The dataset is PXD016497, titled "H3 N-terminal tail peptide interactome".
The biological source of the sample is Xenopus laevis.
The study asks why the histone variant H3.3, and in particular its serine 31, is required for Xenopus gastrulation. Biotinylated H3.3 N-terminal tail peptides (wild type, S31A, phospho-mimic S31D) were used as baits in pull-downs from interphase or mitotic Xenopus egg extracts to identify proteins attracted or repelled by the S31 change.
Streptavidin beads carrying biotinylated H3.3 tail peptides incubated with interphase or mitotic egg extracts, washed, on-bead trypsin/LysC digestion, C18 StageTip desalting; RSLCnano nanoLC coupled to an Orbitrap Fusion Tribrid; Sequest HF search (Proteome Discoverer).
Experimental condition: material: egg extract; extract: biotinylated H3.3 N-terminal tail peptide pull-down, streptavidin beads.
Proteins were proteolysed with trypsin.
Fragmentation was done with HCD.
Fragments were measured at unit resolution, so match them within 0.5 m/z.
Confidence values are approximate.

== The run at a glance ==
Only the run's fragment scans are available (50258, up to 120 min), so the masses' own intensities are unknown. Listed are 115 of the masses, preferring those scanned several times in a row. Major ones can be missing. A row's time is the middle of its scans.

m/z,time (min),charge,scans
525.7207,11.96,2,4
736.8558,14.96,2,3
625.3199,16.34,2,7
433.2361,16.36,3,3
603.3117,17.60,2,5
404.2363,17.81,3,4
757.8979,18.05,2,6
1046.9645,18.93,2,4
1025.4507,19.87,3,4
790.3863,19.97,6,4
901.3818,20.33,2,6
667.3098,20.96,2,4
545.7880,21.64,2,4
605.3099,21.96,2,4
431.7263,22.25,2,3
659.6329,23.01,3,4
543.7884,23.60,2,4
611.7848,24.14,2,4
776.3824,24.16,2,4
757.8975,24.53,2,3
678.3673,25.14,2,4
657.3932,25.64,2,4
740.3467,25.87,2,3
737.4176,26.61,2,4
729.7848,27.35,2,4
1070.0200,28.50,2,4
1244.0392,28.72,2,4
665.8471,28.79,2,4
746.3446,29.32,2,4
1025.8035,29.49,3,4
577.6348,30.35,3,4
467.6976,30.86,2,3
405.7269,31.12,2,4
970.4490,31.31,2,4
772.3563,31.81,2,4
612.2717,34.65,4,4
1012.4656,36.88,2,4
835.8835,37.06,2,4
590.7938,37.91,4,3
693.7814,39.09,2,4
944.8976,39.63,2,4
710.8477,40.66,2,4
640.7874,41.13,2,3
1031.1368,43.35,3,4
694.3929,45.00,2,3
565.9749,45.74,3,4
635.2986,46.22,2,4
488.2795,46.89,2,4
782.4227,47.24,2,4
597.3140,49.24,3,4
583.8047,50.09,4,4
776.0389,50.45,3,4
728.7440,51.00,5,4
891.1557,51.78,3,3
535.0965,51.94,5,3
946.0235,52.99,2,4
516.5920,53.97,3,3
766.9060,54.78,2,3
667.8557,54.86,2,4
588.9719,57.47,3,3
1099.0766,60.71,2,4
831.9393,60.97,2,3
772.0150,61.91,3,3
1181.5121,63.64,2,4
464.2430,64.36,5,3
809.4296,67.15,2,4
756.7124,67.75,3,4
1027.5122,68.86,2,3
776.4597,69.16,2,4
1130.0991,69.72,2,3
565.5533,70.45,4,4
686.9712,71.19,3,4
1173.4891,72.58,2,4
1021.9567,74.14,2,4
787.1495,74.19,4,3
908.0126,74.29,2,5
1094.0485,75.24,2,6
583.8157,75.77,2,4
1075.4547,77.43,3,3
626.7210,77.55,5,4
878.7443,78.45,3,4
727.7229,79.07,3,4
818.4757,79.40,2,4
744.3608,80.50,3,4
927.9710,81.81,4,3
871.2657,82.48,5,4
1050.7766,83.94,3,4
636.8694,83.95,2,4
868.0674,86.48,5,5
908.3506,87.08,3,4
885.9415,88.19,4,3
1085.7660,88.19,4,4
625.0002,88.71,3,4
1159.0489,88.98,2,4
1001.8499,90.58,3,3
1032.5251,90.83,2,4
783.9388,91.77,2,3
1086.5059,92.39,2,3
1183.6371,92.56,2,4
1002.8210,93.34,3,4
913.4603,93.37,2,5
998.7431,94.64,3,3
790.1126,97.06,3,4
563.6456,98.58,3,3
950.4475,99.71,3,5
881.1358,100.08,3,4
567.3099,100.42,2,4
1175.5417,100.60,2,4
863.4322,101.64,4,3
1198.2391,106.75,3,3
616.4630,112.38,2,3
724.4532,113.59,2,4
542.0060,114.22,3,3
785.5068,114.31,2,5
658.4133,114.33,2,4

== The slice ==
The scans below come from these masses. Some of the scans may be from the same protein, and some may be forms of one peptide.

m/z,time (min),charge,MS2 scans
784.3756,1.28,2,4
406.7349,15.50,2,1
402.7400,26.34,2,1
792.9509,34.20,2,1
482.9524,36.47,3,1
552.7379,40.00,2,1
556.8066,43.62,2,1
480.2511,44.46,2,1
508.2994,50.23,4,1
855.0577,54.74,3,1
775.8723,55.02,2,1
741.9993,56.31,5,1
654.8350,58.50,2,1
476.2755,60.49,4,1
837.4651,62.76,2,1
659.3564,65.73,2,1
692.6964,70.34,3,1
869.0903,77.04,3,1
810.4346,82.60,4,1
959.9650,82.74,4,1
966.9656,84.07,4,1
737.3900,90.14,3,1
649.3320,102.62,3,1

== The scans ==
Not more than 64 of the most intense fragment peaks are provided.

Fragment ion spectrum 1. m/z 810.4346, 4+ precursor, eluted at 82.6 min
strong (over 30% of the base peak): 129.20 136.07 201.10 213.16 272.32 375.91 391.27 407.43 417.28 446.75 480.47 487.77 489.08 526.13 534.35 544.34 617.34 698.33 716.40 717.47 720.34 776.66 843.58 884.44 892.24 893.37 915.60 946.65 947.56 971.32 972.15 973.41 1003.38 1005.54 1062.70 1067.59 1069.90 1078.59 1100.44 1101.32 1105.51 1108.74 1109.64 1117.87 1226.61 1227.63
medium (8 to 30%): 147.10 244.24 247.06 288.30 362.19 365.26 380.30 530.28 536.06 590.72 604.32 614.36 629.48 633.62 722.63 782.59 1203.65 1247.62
Ions assigned: {"y2+": 288.30, "b3-H2O+": 362.19, "b3+": 380.30, "y3+": 417.28, "b8++": 446.75, "y4+": 530.28, "b5+": 536.06, "y5+": 629.48, "y6+": 716.40, "y6+ iso1": 717.47, "b16++": 884.44, "b8+": 892.24, "y17++": 946.65, "y9+ or y18++": 1003.38, "y20++": 1117.87}
Leading candidate: ELHVGNNQIQTLGPEHLQNLSSLSVLELR
Chance of being right: 0.90
Alternative assignments: none

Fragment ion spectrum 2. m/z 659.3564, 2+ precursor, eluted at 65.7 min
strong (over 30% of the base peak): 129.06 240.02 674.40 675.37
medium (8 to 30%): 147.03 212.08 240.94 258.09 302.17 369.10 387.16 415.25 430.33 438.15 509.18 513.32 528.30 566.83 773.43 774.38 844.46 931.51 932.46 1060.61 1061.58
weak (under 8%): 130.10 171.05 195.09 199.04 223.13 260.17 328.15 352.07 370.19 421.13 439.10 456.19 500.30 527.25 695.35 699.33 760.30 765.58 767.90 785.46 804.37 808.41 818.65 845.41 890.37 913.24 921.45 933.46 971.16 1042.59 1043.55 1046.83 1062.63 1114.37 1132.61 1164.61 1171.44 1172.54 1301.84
Ions assigned: {"y1-H2O+": 129.06, "y1+": 147.03, "b2-H2O+": 240.02, "b2+": 258.09, "y2+": 260.17, "b3-H2O+": 369.10, "b3+": 387.16, "y4+": 430.33, "b4-H2O+": 456.19, "b5-H2O+": 527.25, "b5-NH3+": 528.30, "y6+": 674.40, "y6+ iso1": 675.37, "y7+": 773.43, "y7+ iso1": 774.38, "y8+": 844.46, "y8+ iso1": 845.41, "y9+": 931.51, "y9+ iso1": 932.46, "y10-H2O+": 1042.59, "y10-NH3+": 1043.55, "y10+": 1060.61}
Leading candidate: EQESAVPFGLIK
Chance of being right: 0.99
Alternative assignments: none

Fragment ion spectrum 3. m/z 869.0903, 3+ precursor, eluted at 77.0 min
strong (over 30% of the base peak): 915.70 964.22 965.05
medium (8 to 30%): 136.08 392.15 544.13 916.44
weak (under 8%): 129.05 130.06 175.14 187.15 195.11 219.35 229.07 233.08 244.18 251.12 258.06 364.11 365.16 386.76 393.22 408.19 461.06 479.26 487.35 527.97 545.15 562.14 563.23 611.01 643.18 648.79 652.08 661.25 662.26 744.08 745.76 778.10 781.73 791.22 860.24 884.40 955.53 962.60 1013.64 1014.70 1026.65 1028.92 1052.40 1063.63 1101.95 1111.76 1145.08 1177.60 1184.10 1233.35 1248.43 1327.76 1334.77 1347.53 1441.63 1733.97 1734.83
Ions assigned: {"imm. Y": 136.08, "y1+": 175.14, "b2+": 229.07, "y4++": 244.18, "a3+": 364.11, "b3+": 392.15, "b3+ iso1": 393.22, "b4+": 479.26, "y4+": 487.35, "b5-H2O+": 562.14, "b6-H2O+": 661.25, "y18++": 915.70, "y19++": 964.22, "y20++": 1013.64, "y9+": 1063.63, "y10+": 1177.60}
Leading candidate: [+42.0106]-ADYSTVPPPSSGAGVNDAFKDALQR
Chance of being right: 0.90
Alternative assignments: none

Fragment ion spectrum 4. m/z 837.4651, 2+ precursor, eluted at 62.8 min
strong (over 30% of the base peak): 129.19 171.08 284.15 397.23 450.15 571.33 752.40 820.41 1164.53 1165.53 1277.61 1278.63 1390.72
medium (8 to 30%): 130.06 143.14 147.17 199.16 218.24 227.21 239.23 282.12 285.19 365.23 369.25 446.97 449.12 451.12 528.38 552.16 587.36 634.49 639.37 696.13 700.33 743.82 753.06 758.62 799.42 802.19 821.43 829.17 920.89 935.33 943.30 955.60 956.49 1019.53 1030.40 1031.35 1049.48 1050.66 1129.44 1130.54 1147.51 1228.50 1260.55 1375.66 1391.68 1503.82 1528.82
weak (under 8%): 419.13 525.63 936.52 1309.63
Ions assigned: {"y1-H2O+": 129.19, "a2+": 143.14, "y1+": 147.17, "b2+": 171.08, "y2+": 218.24, "b3+": 284.15, "y3+": 365.23, "a4+": 369.25, "b4+": 397.23, "y9++": 525.63, "y5+": 634.49, "y11++": 639.37, "y13++": 752.40, "y14++": 802.19, "y7+": 820.41, "y7+ iso1": 821.43, "y8+": 935.33, "y8+ iso1": 936.52, "y9+": 1049.48, "y9+ iso1": 1050.66, "y10-NH3+": 1147.51, "y10+": 1164.53, "y10+ iso1": 1165.53, "y11-NH3+": 1260.55, "y11+": 1277.61, "y11+ iso1": 1278.63, "b12+": 1309.63, "y12+": 1390.72, "y12+ iso1": 1391.68, "y13+": 1503.82}
Leading candidate: AVLILDNDGERLFAK
Chance of being right: 0.99
Alternative assignments: none

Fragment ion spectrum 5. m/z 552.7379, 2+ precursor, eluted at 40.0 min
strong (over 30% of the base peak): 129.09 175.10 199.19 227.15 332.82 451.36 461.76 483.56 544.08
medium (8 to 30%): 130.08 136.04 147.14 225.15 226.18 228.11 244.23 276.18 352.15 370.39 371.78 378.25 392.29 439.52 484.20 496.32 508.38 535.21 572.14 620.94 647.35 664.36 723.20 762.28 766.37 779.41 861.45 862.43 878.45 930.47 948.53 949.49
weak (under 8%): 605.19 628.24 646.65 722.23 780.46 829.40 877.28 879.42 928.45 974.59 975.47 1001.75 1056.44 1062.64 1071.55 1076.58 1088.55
Ions assigned: -
Leading candidate: none found

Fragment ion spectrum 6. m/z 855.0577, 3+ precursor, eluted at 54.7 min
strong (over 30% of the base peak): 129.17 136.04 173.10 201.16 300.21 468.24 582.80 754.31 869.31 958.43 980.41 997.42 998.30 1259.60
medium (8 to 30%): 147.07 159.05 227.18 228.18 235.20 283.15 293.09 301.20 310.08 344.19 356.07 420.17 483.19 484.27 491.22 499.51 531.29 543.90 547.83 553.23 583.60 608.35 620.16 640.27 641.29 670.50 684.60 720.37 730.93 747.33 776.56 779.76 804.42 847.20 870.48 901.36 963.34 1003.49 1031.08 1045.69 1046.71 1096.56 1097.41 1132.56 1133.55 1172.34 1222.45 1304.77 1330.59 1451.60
Ions assigned: {"y1-H2O+": 129.17, "imm. Y": 136.04, "y1+": 147.07, "a2+": 173.10, "b2+": 201.16, "y2-NH3+": 293.09, "b3+": 300.21, "y2+": 310.08, "y4+": 468.24, "b5-H2O+": 483.19, "b12-H2O++": 608.35, "y6+": 640.27, "y7+": 754.31, "y8+": 869.31, "y8+ iso1": 870.48, "y9-NH3+": 980.41, "y9+": 997.42, "y9+ iso1": 998.30, "b10+": 1003.49, "y10+": 1096.56, "y21++": 1132.56, "y11+": 1259.60, "y12+": 1330.59}
Leading candidate: TVVSNPSGNFTEAYVQDNGDGTYK
Chance of being right: 0.99
Alternative assignments: none

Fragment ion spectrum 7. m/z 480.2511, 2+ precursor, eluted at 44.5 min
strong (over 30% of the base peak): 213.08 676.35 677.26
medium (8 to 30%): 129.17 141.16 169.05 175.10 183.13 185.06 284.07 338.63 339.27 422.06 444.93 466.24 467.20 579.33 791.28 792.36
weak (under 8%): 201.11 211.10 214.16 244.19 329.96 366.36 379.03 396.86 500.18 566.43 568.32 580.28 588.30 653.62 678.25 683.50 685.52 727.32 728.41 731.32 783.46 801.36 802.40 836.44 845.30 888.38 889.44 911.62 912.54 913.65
Ions assigned: {"a2+": 141.16, "b2+": 169.05, "y1+": 175.10, "b3+": 284.07, "y6++": 338.63, "y3+": 379.03, "y8++": 444.93, "y4+": 466.24, "y4+ iso1": 467.20, "y5+": 579.33, "y5+ iso1": 580.28, "y6+": 676.35, "y6+ iso1": 677.26, "y7+": 791.28, "y8+": 888.38, "y8+ iso1": 889.44}
Leading candidate: APDPLSGFR
Chance of being right: 0.99
Alternative assignments: none

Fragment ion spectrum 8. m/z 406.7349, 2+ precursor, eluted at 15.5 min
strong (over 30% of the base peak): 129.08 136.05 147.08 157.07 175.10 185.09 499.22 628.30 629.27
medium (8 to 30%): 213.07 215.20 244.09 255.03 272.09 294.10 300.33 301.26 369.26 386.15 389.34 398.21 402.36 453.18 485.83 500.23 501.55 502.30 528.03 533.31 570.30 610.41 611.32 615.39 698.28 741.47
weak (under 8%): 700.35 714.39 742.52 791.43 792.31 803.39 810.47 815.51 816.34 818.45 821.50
Ions assigned: {"a2+ or y1-H2O+": 157.07, "y1+": 175.10, "b2+": 185.09, "y2-NH3+": 255.03, "y2+": 272.09, "y3+": 386.15, "y4+": 499.22, "y4+ iso1": 500.23, "y5+": 628.30, "y5+ iso1": 629.27, "y6+": 741.47, "y6+ iso1": 742.52}
Leading candidate: ALELNPR
Chance of being right: 0.99
Alternative assignments: none

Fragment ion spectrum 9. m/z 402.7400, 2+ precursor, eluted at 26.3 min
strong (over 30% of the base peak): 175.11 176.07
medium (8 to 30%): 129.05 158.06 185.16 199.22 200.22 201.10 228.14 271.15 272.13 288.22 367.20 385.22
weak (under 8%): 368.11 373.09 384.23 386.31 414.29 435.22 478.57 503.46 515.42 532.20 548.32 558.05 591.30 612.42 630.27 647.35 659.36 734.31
Ions assigned: {"y1-NH3+": 158.06, "y1+": 175.11, "b2+": 200.22, "y2-NH3+": 271.15, "y2+": 288.22, "y3-H2O+": 367.20, "y3-H2O+ iso1": 368.11, "y3+": 385.22, "y3+ iso1": 386.31, "y4+": 548.32}
Leading candidate: KAGYPIR
Chance of being right: 0.99
Alternative assignments: none

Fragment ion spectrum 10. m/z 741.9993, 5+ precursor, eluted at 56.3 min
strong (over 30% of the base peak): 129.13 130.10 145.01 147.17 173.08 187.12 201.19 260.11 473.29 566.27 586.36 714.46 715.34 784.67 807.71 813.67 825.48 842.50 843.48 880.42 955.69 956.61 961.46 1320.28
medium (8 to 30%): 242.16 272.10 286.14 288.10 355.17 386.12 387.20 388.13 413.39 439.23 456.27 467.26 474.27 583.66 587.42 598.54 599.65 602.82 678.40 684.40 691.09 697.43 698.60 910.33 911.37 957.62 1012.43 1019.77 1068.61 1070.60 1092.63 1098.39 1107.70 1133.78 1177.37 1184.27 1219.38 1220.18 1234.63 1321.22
Ions assigned: {"y1-H2O+": 129.13, "a2+": 145.01, "y1+": 147.17, "b2+": 173.08, "y2-H2O+": 242.16, "y2+": 260.11, "b3+": 272.10, "y4-NH3+ or b5-NH3+": 456.27, "y4+": 473.29, "y4+ iso1": 474.27, "y5+": 586.36, "y10++": 599.65, "b19+++": 602.82, "y12++": 678.40, "b14++": 691.09, "y6-NH3+": 697.43, "y6+": 714.46, "b24+++": 784.67, "b25+++": 813.67, "b17++ or y7-NH3+": 825.48, "y7+": 842.50, "y7+ iso1": 843.48, "y8+ or b29+++": 955.69, "b20++": 961.46, "y9+": 1068.61, "y20-H2O++": 1070.60, "b13-H2O+": 1234.63, "y25++": 1320.28}
Leading candidate: TAVSNKPAQGIGKKPATVGN[+0.9840]GEDESAELIQQINVLK
Chance of being right: 0.75
Alternative assignments: TAVSN[+0.9840]KPAQGIGKKPATVGNGEDESAELIQQINVLK (0.05); something unlisted (0.20)

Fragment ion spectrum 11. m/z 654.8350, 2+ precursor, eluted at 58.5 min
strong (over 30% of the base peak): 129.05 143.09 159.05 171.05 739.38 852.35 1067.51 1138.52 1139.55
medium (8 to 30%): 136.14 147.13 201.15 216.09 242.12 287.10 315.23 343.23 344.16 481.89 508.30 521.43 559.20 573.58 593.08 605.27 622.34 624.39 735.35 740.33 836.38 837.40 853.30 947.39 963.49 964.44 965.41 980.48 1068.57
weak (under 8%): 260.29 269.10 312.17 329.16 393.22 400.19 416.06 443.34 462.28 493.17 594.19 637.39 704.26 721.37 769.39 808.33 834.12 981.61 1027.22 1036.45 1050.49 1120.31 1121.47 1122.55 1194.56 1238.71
Ions assigned: {"y1-H2O+": 129.05, "a2+": 143.09, "y1+": 147.13, "b2+": 171.05, "b3+": 242.12, "y2+": 260.29, "b4-NH3+": 312.17, "b4+": 329.16, "y8-H2O++": 481.89, "y4+": 521.43, "y5+": 624.39, "y6-H2O+": 721.37, "y6+": 739.38, "y6+ iso1": 740.33, "y7+": 852.35, "y7+ iso1": 853.30, "y8-NH3+": 963.49, "y8+": 980.48, "y8+ iso1": 981.61, "y9-NH3+": 1050.49, "y9+": 1067.51, "y9+ iso1": 1068.57, "y10-NH3+": 1121.47, "y10-NH3+ iso1": 1122.55, "y10+": 1138.52, "y10+ iso1": 1139.55}
Leading candidate: AVASQLDCNFLK
Chance of being right: 0.99
Alternative assignments: none

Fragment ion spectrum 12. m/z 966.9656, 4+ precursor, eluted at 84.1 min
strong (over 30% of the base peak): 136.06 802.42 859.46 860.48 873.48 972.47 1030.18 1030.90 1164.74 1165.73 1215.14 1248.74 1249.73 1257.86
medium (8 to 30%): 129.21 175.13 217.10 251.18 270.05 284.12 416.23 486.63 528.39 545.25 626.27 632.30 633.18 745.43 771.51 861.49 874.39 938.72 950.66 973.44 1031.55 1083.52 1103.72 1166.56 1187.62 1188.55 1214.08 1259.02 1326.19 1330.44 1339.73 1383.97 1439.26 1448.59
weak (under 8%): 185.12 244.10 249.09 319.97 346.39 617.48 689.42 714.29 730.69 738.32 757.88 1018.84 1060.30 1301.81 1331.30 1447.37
Ions assigned: {"imm. Y": 136.06, "y1+": 175.13, "a2+": 249.09, "y3+": 416.23, "y4+": 545.25, "y5+": 632.30, "b19+++": 738.32, "y6+": 745.43, "y7+": 802.42, "y8+": 859.46, "y8+ iso1": 860.48, "b7+": 873.48, "b7+ iso1": 874.39, "y9+": 972.47, "y9+ iso1": 973.44, "b17++": 1030.18, "b9+": 1083.52, "b20++ or y31+++": 1164.74, "y11+": 1188.55, "b21++": 1214.08, "b22-H2O++": 1248.74, "b22++": 1257.86, "y26-H2O++": 1439.26, "b25++": 1447.37, "y26++": 1448.59}
Leading candidate: YLPREVDPLVYNMSHEDPGDVSYSEIGGLSEQIR
Chance of being right: 0.99
Alternative assignments: none

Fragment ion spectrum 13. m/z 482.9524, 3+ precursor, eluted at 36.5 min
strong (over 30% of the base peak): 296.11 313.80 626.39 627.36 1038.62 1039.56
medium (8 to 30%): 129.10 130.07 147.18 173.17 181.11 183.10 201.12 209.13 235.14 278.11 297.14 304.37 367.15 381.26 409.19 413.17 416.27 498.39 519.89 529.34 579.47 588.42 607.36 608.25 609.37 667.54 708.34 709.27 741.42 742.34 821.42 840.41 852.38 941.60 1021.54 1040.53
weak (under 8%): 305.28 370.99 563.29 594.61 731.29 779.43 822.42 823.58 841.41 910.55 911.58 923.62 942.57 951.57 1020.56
Ions assigned: {"a2+": 173.17, "b2-H2O+": 183.10, "b2+": 201.12, "b3-H2O+": 296.11, "y5++": 304.37, "b4-H2O+": 367.15, "y3+": 409.19, "b10++": 519.89, "y5+": 607.36, "b7+": 741.42, "b8+": 840.41, "b8+ iso1": 841.41, "b9-H2O+": 923.62, "b9+": 941.60, "b9+ iso1": 942.57, "b10-H2O+": 1020.56, "b10+": 1038.62, "b10+ iso1": 1039.56}
Leading candidate: SLLAVTRVTPAYR
Chance of being right: 0.80
Alternative assignments: something unlisted (0.20)

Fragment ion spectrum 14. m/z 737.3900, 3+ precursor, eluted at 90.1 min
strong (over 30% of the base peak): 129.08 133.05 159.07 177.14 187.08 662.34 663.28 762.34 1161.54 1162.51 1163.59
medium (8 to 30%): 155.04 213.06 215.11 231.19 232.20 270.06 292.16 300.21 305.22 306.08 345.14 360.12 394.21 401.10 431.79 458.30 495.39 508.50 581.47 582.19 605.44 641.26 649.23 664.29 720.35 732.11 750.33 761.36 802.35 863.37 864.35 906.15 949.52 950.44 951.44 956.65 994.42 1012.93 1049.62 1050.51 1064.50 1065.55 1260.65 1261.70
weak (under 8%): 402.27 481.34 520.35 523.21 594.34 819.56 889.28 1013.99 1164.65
Ions assigned: {"a2+": 159.07, "b2+": 187.08, "y2-NH3+": 215.11, "b3+": 300.21, "y3+": 345.14, "b4+": 401.10, "y4+": 458.30, "y11++": 581.47, "y5+": 605.44, "b6-H2O+": 641.26, "y6+": 662.34, "y7+": 761.36, "y9+": 949.52, "y18++": 1012.93, "b9+": 1049.62, "y10+": 1064.50, "y11+": 1161.54, "y12+": 1260.65, "b11+": 1261.70}
Leading candidate: SVLTEEYKVPDGMVGFIIGR
Chance of being right: 0.99
Alternative assignments: none

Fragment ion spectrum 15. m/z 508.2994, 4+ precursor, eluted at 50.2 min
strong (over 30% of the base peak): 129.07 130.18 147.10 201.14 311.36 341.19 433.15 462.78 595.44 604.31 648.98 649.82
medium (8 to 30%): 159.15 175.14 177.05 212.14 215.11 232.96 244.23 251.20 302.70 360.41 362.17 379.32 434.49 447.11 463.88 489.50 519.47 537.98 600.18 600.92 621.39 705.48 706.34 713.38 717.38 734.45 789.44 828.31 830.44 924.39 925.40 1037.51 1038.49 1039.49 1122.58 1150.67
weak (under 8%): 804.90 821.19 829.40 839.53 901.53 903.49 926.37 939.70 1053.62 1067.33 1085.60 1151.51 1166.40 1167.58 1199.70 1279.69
Ions assigned: {"y1-H2O+": 129.07, "y1+": 147.10, "b5++": 311.36, "b3-NH3+": 362.17, "b3+": 379.32, "y11+++": 433.15, "b9++": 537.98, "y10++": 600.18, "b5-NH3+": 604.31, "b5+": 621.39, "y11++": 648.98, "y12++": 705.48, "b6-NH3+": 717.38, "b6+": 734.45, "y7+": 828.31, "y8-NH3+": 939.70, "y9+": 1085.60, "y10+": 1199.70, "y11-NH3+": 1279.69}
Leading candidate: KIHIELPNEQARLDILK
Chance of being right: 0.99
Alternative assignments: none

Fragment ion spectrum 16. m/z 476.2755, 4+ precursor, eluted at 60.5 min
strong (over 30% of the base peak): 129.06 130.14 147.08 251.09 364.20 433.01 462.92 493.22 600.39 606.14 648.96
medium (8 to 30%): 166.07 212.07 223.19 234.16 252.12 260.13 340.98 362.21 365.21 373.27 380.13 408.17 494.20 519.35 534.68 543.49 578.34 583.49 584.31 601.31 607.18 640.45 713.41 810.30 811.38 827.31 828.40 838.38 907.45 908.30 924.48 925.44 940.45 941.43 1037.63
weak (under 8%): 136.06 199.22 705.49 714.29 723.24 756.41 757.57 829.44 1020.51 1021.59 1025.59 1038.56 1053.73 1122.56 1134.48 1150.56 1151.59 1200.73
Relative to scan 15, this peptide measures about 128.10 Da lighter. Recurring here: scan 15's y1+, y10++, y11++, y11+++ and y12++. Moved by the same mass: that scan's b3+ to 251.09 (b2+ here), b5+ to 493.22 (b4+ here).
Ions assigned: {"y1-H2O+": 129.06, "y1+": 147.08, "a2+": 223.19, "b2+": 251.09, "y2+": 260.13, "b3+": 364.20, "b3+ iso1": 365.21, "y3+": 373.27, "y11+++": 433.01, "b4+": 493.22, "b4+ iso1": 494.20, "y9++": 543.49, "a5+": 578.34, "y5-NH3+": 584.31, "y10++": 600.39, "y5+": 601.31, "y11++": 648.96, "y12++": 705.49, "b13-H2O++": 756.41, "y6+": 757.57}
Leading candidate: IHIELPNEQARLDILK
Chance of being right: 0.99
Alternative assignments: none

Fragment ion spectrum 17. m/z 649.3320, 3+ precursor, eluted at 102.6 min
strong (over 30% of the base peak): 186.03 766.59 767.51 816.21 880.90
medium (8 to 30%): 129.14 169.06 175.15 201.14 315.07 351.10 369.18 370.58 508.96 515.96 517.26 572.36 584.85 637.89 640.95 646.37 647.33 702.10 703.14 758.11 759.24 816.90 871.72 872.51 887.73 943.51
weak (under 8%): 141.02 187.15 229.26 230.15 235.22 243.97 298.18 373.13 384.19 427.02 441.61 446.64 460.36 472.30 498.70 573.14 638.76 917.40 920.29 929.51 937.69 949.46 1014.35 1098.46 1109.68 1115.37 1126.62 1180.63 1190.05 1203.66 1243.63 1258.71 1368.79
Ions assigned: {"b2-NH3+": 169.06, "y1+": 175.15, "b2+": 186.03, "b3+": 315.07, "y9++": 515.96, "y5+": 517.26, "y10++": 572.36, "b10-H2O++": 584.85, "y11++": 637.89, "y6+": 646.37, "y12++": 702.10, "y13++": 766.59, "y14++": 816.21, "y15++": 880.90, "y16++": 937.69, "y10-NH3+": 1126.62}
Leading candidate: ANEVEQMIRDLEASIAR selected as M+1
Chance of being right: 0.90
Alternative assignments: SVADLSEDEKKESKPQR (0.05)

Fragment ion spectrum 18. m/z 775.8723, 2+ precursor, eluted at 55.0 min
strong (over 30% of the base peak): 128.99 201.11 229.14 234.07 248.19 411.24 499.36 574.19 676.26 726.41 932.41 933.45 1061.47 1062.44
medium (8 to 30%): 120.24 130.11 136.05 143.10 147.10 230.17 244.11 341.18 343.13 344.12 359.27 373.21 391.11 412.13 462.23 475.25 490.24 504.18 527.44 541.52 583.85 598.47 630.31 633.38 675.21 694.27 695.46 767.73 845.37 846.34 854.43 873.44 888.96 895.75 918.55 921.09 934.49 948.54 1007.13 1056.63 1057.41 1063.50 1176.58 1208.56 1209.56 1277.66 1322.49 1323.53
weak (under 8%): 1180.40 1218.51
Ions assigned: {"y1-H2O+": 128.99, "imm. Y": 136.05, "y1+": 147.10, "a2+": 201.11, "b2+": 229.14, "y2+": 248.19, "b3+": 343.13, "y3+": 411.24, "a4+": 462.23, "b4+": 490.24, "y4+": 574.19, "y5+": 675.21, "y12++": 726.41, "y7+": 845.37, "y8+": 932.41, "y9+": 1061.47, "y9+ iso1": 1062.44, "y10+": 1208.56, "y10+ iso1": 1209.56, "y11+": 1322.49}
Leading candidate: VENFESAVTYYTK
Chance of being right: 0.95
Alternative assignments: none

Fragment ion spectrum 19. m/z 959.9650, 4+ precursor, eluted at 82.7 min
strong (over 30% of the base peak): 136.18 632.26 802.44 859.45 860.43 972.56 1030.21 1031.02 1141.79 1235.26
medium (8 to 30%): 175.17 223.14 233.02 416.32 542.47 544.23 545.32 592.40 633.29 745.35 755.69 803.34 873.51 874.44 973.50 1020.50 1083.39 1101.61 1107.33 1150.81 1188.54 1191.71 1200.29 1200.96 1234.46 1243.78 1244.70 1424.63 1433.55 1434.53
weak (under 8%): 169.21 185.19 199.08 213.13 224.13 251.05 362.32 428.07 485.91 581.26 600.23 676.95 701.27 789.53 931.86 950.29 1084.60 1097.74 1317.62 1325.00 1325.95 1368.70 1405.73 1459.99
Ions assigned: {"imm. Y": 136.18, "y1+": 175.17, "y3+": 416.32, "b8++": 485.91, "b9++": 542.47, "y4+": 545.32, "y5+": 632.26, "y5+ iso1": 633.29, "y6+": 745.35, "y7+": 802.44, "y8+": 859.45, "y8+ iso1": 860.43, "b7+": 873.51, "b7+ iso1": 874.44, "y9+": 972.56, "y9+ iso1": 973.50, "b17++": 1030.21, "y10+": 1101.61, "b19++": 1107.33, "b20++": 1150.81, "y11+": 1188.54, "b21++": 1200.29, "b22++": 1243.78, "b23++": 1325.00, "b25-NH3++ or b25-H2O++": 1424.63}
Leading candidate: YLPREVDPLVYNMSHEDPGSVSYSEIGGLSEQIR
Chance of being right: 0.99
Alternative assignments: none

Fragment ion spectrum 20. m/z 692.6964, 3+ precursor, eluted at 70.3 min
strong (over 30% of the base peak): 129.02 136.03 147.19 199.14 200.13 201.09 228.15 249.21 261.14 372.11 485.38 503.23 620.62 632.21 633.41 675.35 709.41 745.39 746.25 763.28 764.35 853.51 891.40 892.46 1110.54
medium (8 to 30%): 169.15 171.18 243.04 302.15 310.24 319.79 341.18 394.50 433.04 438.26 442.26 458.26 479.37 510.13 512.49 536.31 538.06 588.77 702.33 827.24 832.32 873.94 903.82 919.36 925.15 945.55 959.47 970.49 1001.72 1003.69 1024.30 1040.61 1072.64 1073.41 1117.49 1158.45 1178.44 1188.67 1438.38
Ions assigned: {"y1-H2O+": 129.02, "imm. Y": 136.03, "y1+": 147.19, "y2+": 261.14, "b4+": 485.38, "y4+": 503.23, "y5+": 632.21, "y6+": 745.39, "y6+ iso1": 746.25, "b6+": 763.28, "b6+ iso1": 764.35, "b7+": 891.40, "y15++": 903.82, "y9+": 1072.64}
Leading candidate: NRLTYDQINNVIEELNK
Chance of being right: 0.99
Alternative assignments: none

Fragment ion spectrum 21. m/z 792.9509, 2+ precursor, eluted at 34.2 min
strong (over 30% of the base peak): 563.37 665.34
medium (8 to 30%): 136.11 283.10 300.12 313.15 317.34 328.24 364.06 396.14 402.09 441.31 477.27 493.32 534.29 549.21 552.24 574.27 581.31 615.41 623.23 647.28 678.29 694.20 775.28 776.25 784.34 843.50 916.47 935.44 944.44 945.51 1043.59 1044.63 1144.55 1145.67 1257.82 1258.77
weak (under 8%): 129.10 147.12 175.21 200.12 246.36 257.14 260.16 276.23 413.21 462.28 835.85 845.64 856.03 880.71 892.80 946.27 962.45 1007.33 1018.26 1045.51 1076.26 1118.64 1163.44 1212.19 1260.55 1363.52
Ions assigned: {"y1+": 147.12, "b3+": 200.12, "y2+": 246.36, "b4+": 257.14, "a5+": 300.12, "b5+": 328.24, "b6+": 441.31, "y6+": 615.41, "b8-H2O+": 623.23, "y13++": 665.34, "y8+": 843.50, "y9+": 944.44, "y9+ iso1": 945.51, "y10+": 1043.59, "y10+ iso1": 1044.63, "y11+": 1144.55, "y11+ iso1": 1145.67, "y12+": 1257.82, "y12+ iso1": 1258.77}
Leading candidate: AGAGALTVTIDGPSKVK
Chance of being right: 0.99
Alternative assignments: none

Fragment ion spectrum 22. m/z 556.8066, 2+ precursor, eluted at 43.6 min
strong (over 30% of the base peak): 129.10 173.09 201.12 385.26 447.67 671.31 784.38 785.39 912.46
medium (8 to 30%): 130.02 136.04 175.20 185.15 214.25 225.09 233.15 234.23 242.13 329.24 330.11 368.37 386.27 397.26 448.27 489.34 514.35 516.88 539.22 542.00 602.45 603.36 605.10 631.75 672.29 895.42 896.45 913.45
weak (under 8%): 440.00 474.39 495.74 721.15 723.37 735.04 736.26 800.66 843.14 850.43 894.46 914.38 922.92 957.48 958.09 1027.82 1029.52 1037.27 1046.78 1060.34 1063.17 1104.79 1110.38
Ions assigned: {"a2+": 173.09, "y1+": 175.20, "b2+": 201.12, "b3+": 329.24, "y3+": 385.26, "y3+ iso1": 386.27, "b5-H2O+ or y5-NH3+": 539.22, "y6+": 671.31, "y6+ iso1": 672.29, "y7+": 784.38, "y7+ iso1": 785.39, "y8-H2O+": 894.46, "y8-NH3+": 895.42, "y8-NH3+ iso1": 896.45, "y8+": 912.46, "y8+ iso1": 913.45}
Leading candidate: SLQLDGNPLR
Chance of being right: 0.99
Alternative assignments: none

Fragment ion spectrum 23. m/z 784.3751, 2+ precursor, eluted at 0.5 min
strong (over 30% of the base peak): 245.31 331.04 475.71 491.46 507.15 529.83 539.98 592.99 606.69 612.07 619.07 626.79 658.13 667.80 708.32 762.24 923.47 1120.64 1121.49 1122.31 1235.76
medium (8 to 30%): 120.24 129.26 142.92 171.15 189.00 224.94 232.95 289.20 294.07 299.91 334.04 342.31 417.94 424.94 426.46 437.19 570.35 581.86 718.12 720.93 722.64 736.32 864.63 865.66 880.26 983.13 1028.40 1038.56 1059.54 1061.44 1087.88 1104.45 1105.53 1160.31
Ions assigned: -
Leading candidate: none found

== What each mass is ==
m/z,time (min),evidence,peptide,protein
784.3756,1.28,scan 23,no label,-
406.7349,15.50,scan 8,ALELNPR,sgta.S
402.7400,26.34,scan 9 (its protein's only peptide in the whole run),KAGYPIR,Unconventional myosin-VIIb (A0A1L8GB51) (rests on one peptide)
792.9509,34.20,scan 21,AGAGALTVTIDGPSKVK,Filamin-A isoform X1 (A0A8J1LP05)
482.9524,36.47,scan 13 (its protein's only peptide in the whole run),SLLAVTRVTPAYR (uncertain),"atg13.S, if the peptide is right (rests on one peptide)"
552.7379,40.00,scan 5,no label,-
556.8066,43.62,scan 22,SLQLDGNPLR,lrrc40
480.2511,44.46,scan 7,APDPLSGFR,lrrc40
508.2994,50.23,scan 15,KIHIELPNEQARLDILK,psmc6.L
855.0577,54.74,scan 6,TVVSNPSGNFTEAYVQDNGDGTYK,Filamin-A isoform X1 (A0A8J1LP05)
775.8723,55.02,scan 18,VENFESAVTYYTK,sgta.S
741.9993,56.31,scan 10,TAVSNKPAQGIGKKPATVGN[+0.9840]GEDESAELIQQINVLK (uncertain),"mapre1.S, if the peptide is right"
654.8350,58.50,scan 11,AVASQLDCNFLK,psmc6.L
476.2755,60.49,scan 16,IHIELPNEQARLDILK,psmc6.L
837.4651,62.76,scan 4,AVLILDNDGERLFAK,Copz1
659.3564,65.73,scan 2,EQESAVPFGLIK,lrrc40
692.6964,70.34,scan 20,NRLTYDQINNVIEELNK,SKA complex subunit 1 (A0A974I631)
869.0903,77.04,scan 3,[+42.0106]-ADYSTVPPPSSGAGVNDAFKDALQR,fubp1.S
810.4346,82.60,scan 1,ELHVGNNQIQTLGPEHLQNLSSLSVLELR,lrrc40
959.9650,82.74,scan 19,YLPREVDPLVYNMSHEDPGSVSYSEIGGLSEQIR,a variant or close relative of psmc6.L
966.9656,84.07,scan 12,YLPREVDPLVYNMSHEDPGDVSYSEIGGLSEQIR,psmc6.L
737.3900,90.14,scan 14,SVLTEEYKVPDGMVGFIIGR,fubp1.S
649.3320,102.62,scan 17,ANEVEQMIRDLEASIAR selected as M+1,Cytoplasmic dynein 1 heavy chain 1 (A0A974H5A4)

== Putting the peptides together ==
- Scans 1, 2, 7 and 22: 4 peptides of Leucine-rich repeat-containing protein 40 (lrrc40, Q6GPJ5). These scans cover residues 10-18, 22-33, 269-297 and 339-348 of its 605 residues.
- Scans 3 and 14: 2 peptides of Far upstream element-binding protein 1 (fubp1.S, A0A8J0V8K7). These scans cover residues 2-26 and 87-106 of its 666 residues.
- Scans 6 and 21: 2 peptides of Filamin-A isoform X1 (LOC108699999, A0A8J1LP05). These scans cover residues 1294-1317 and 2454-2470 of its 2644 residues.
- Scans 8 and 18: 2 peptides of Small glutamine-rich tetratricopeptide repeat-containing protein alpha (sgta.S, Q6NTZ8). These scans cover residues 101-120 of its 312 residues.
- Scans 11, 12, 15, 16 and 19: 5 peptides of 26S proteasome regulatory subunit 10B (psmc6.L, A0A1L8F9T2) or of its close relatives.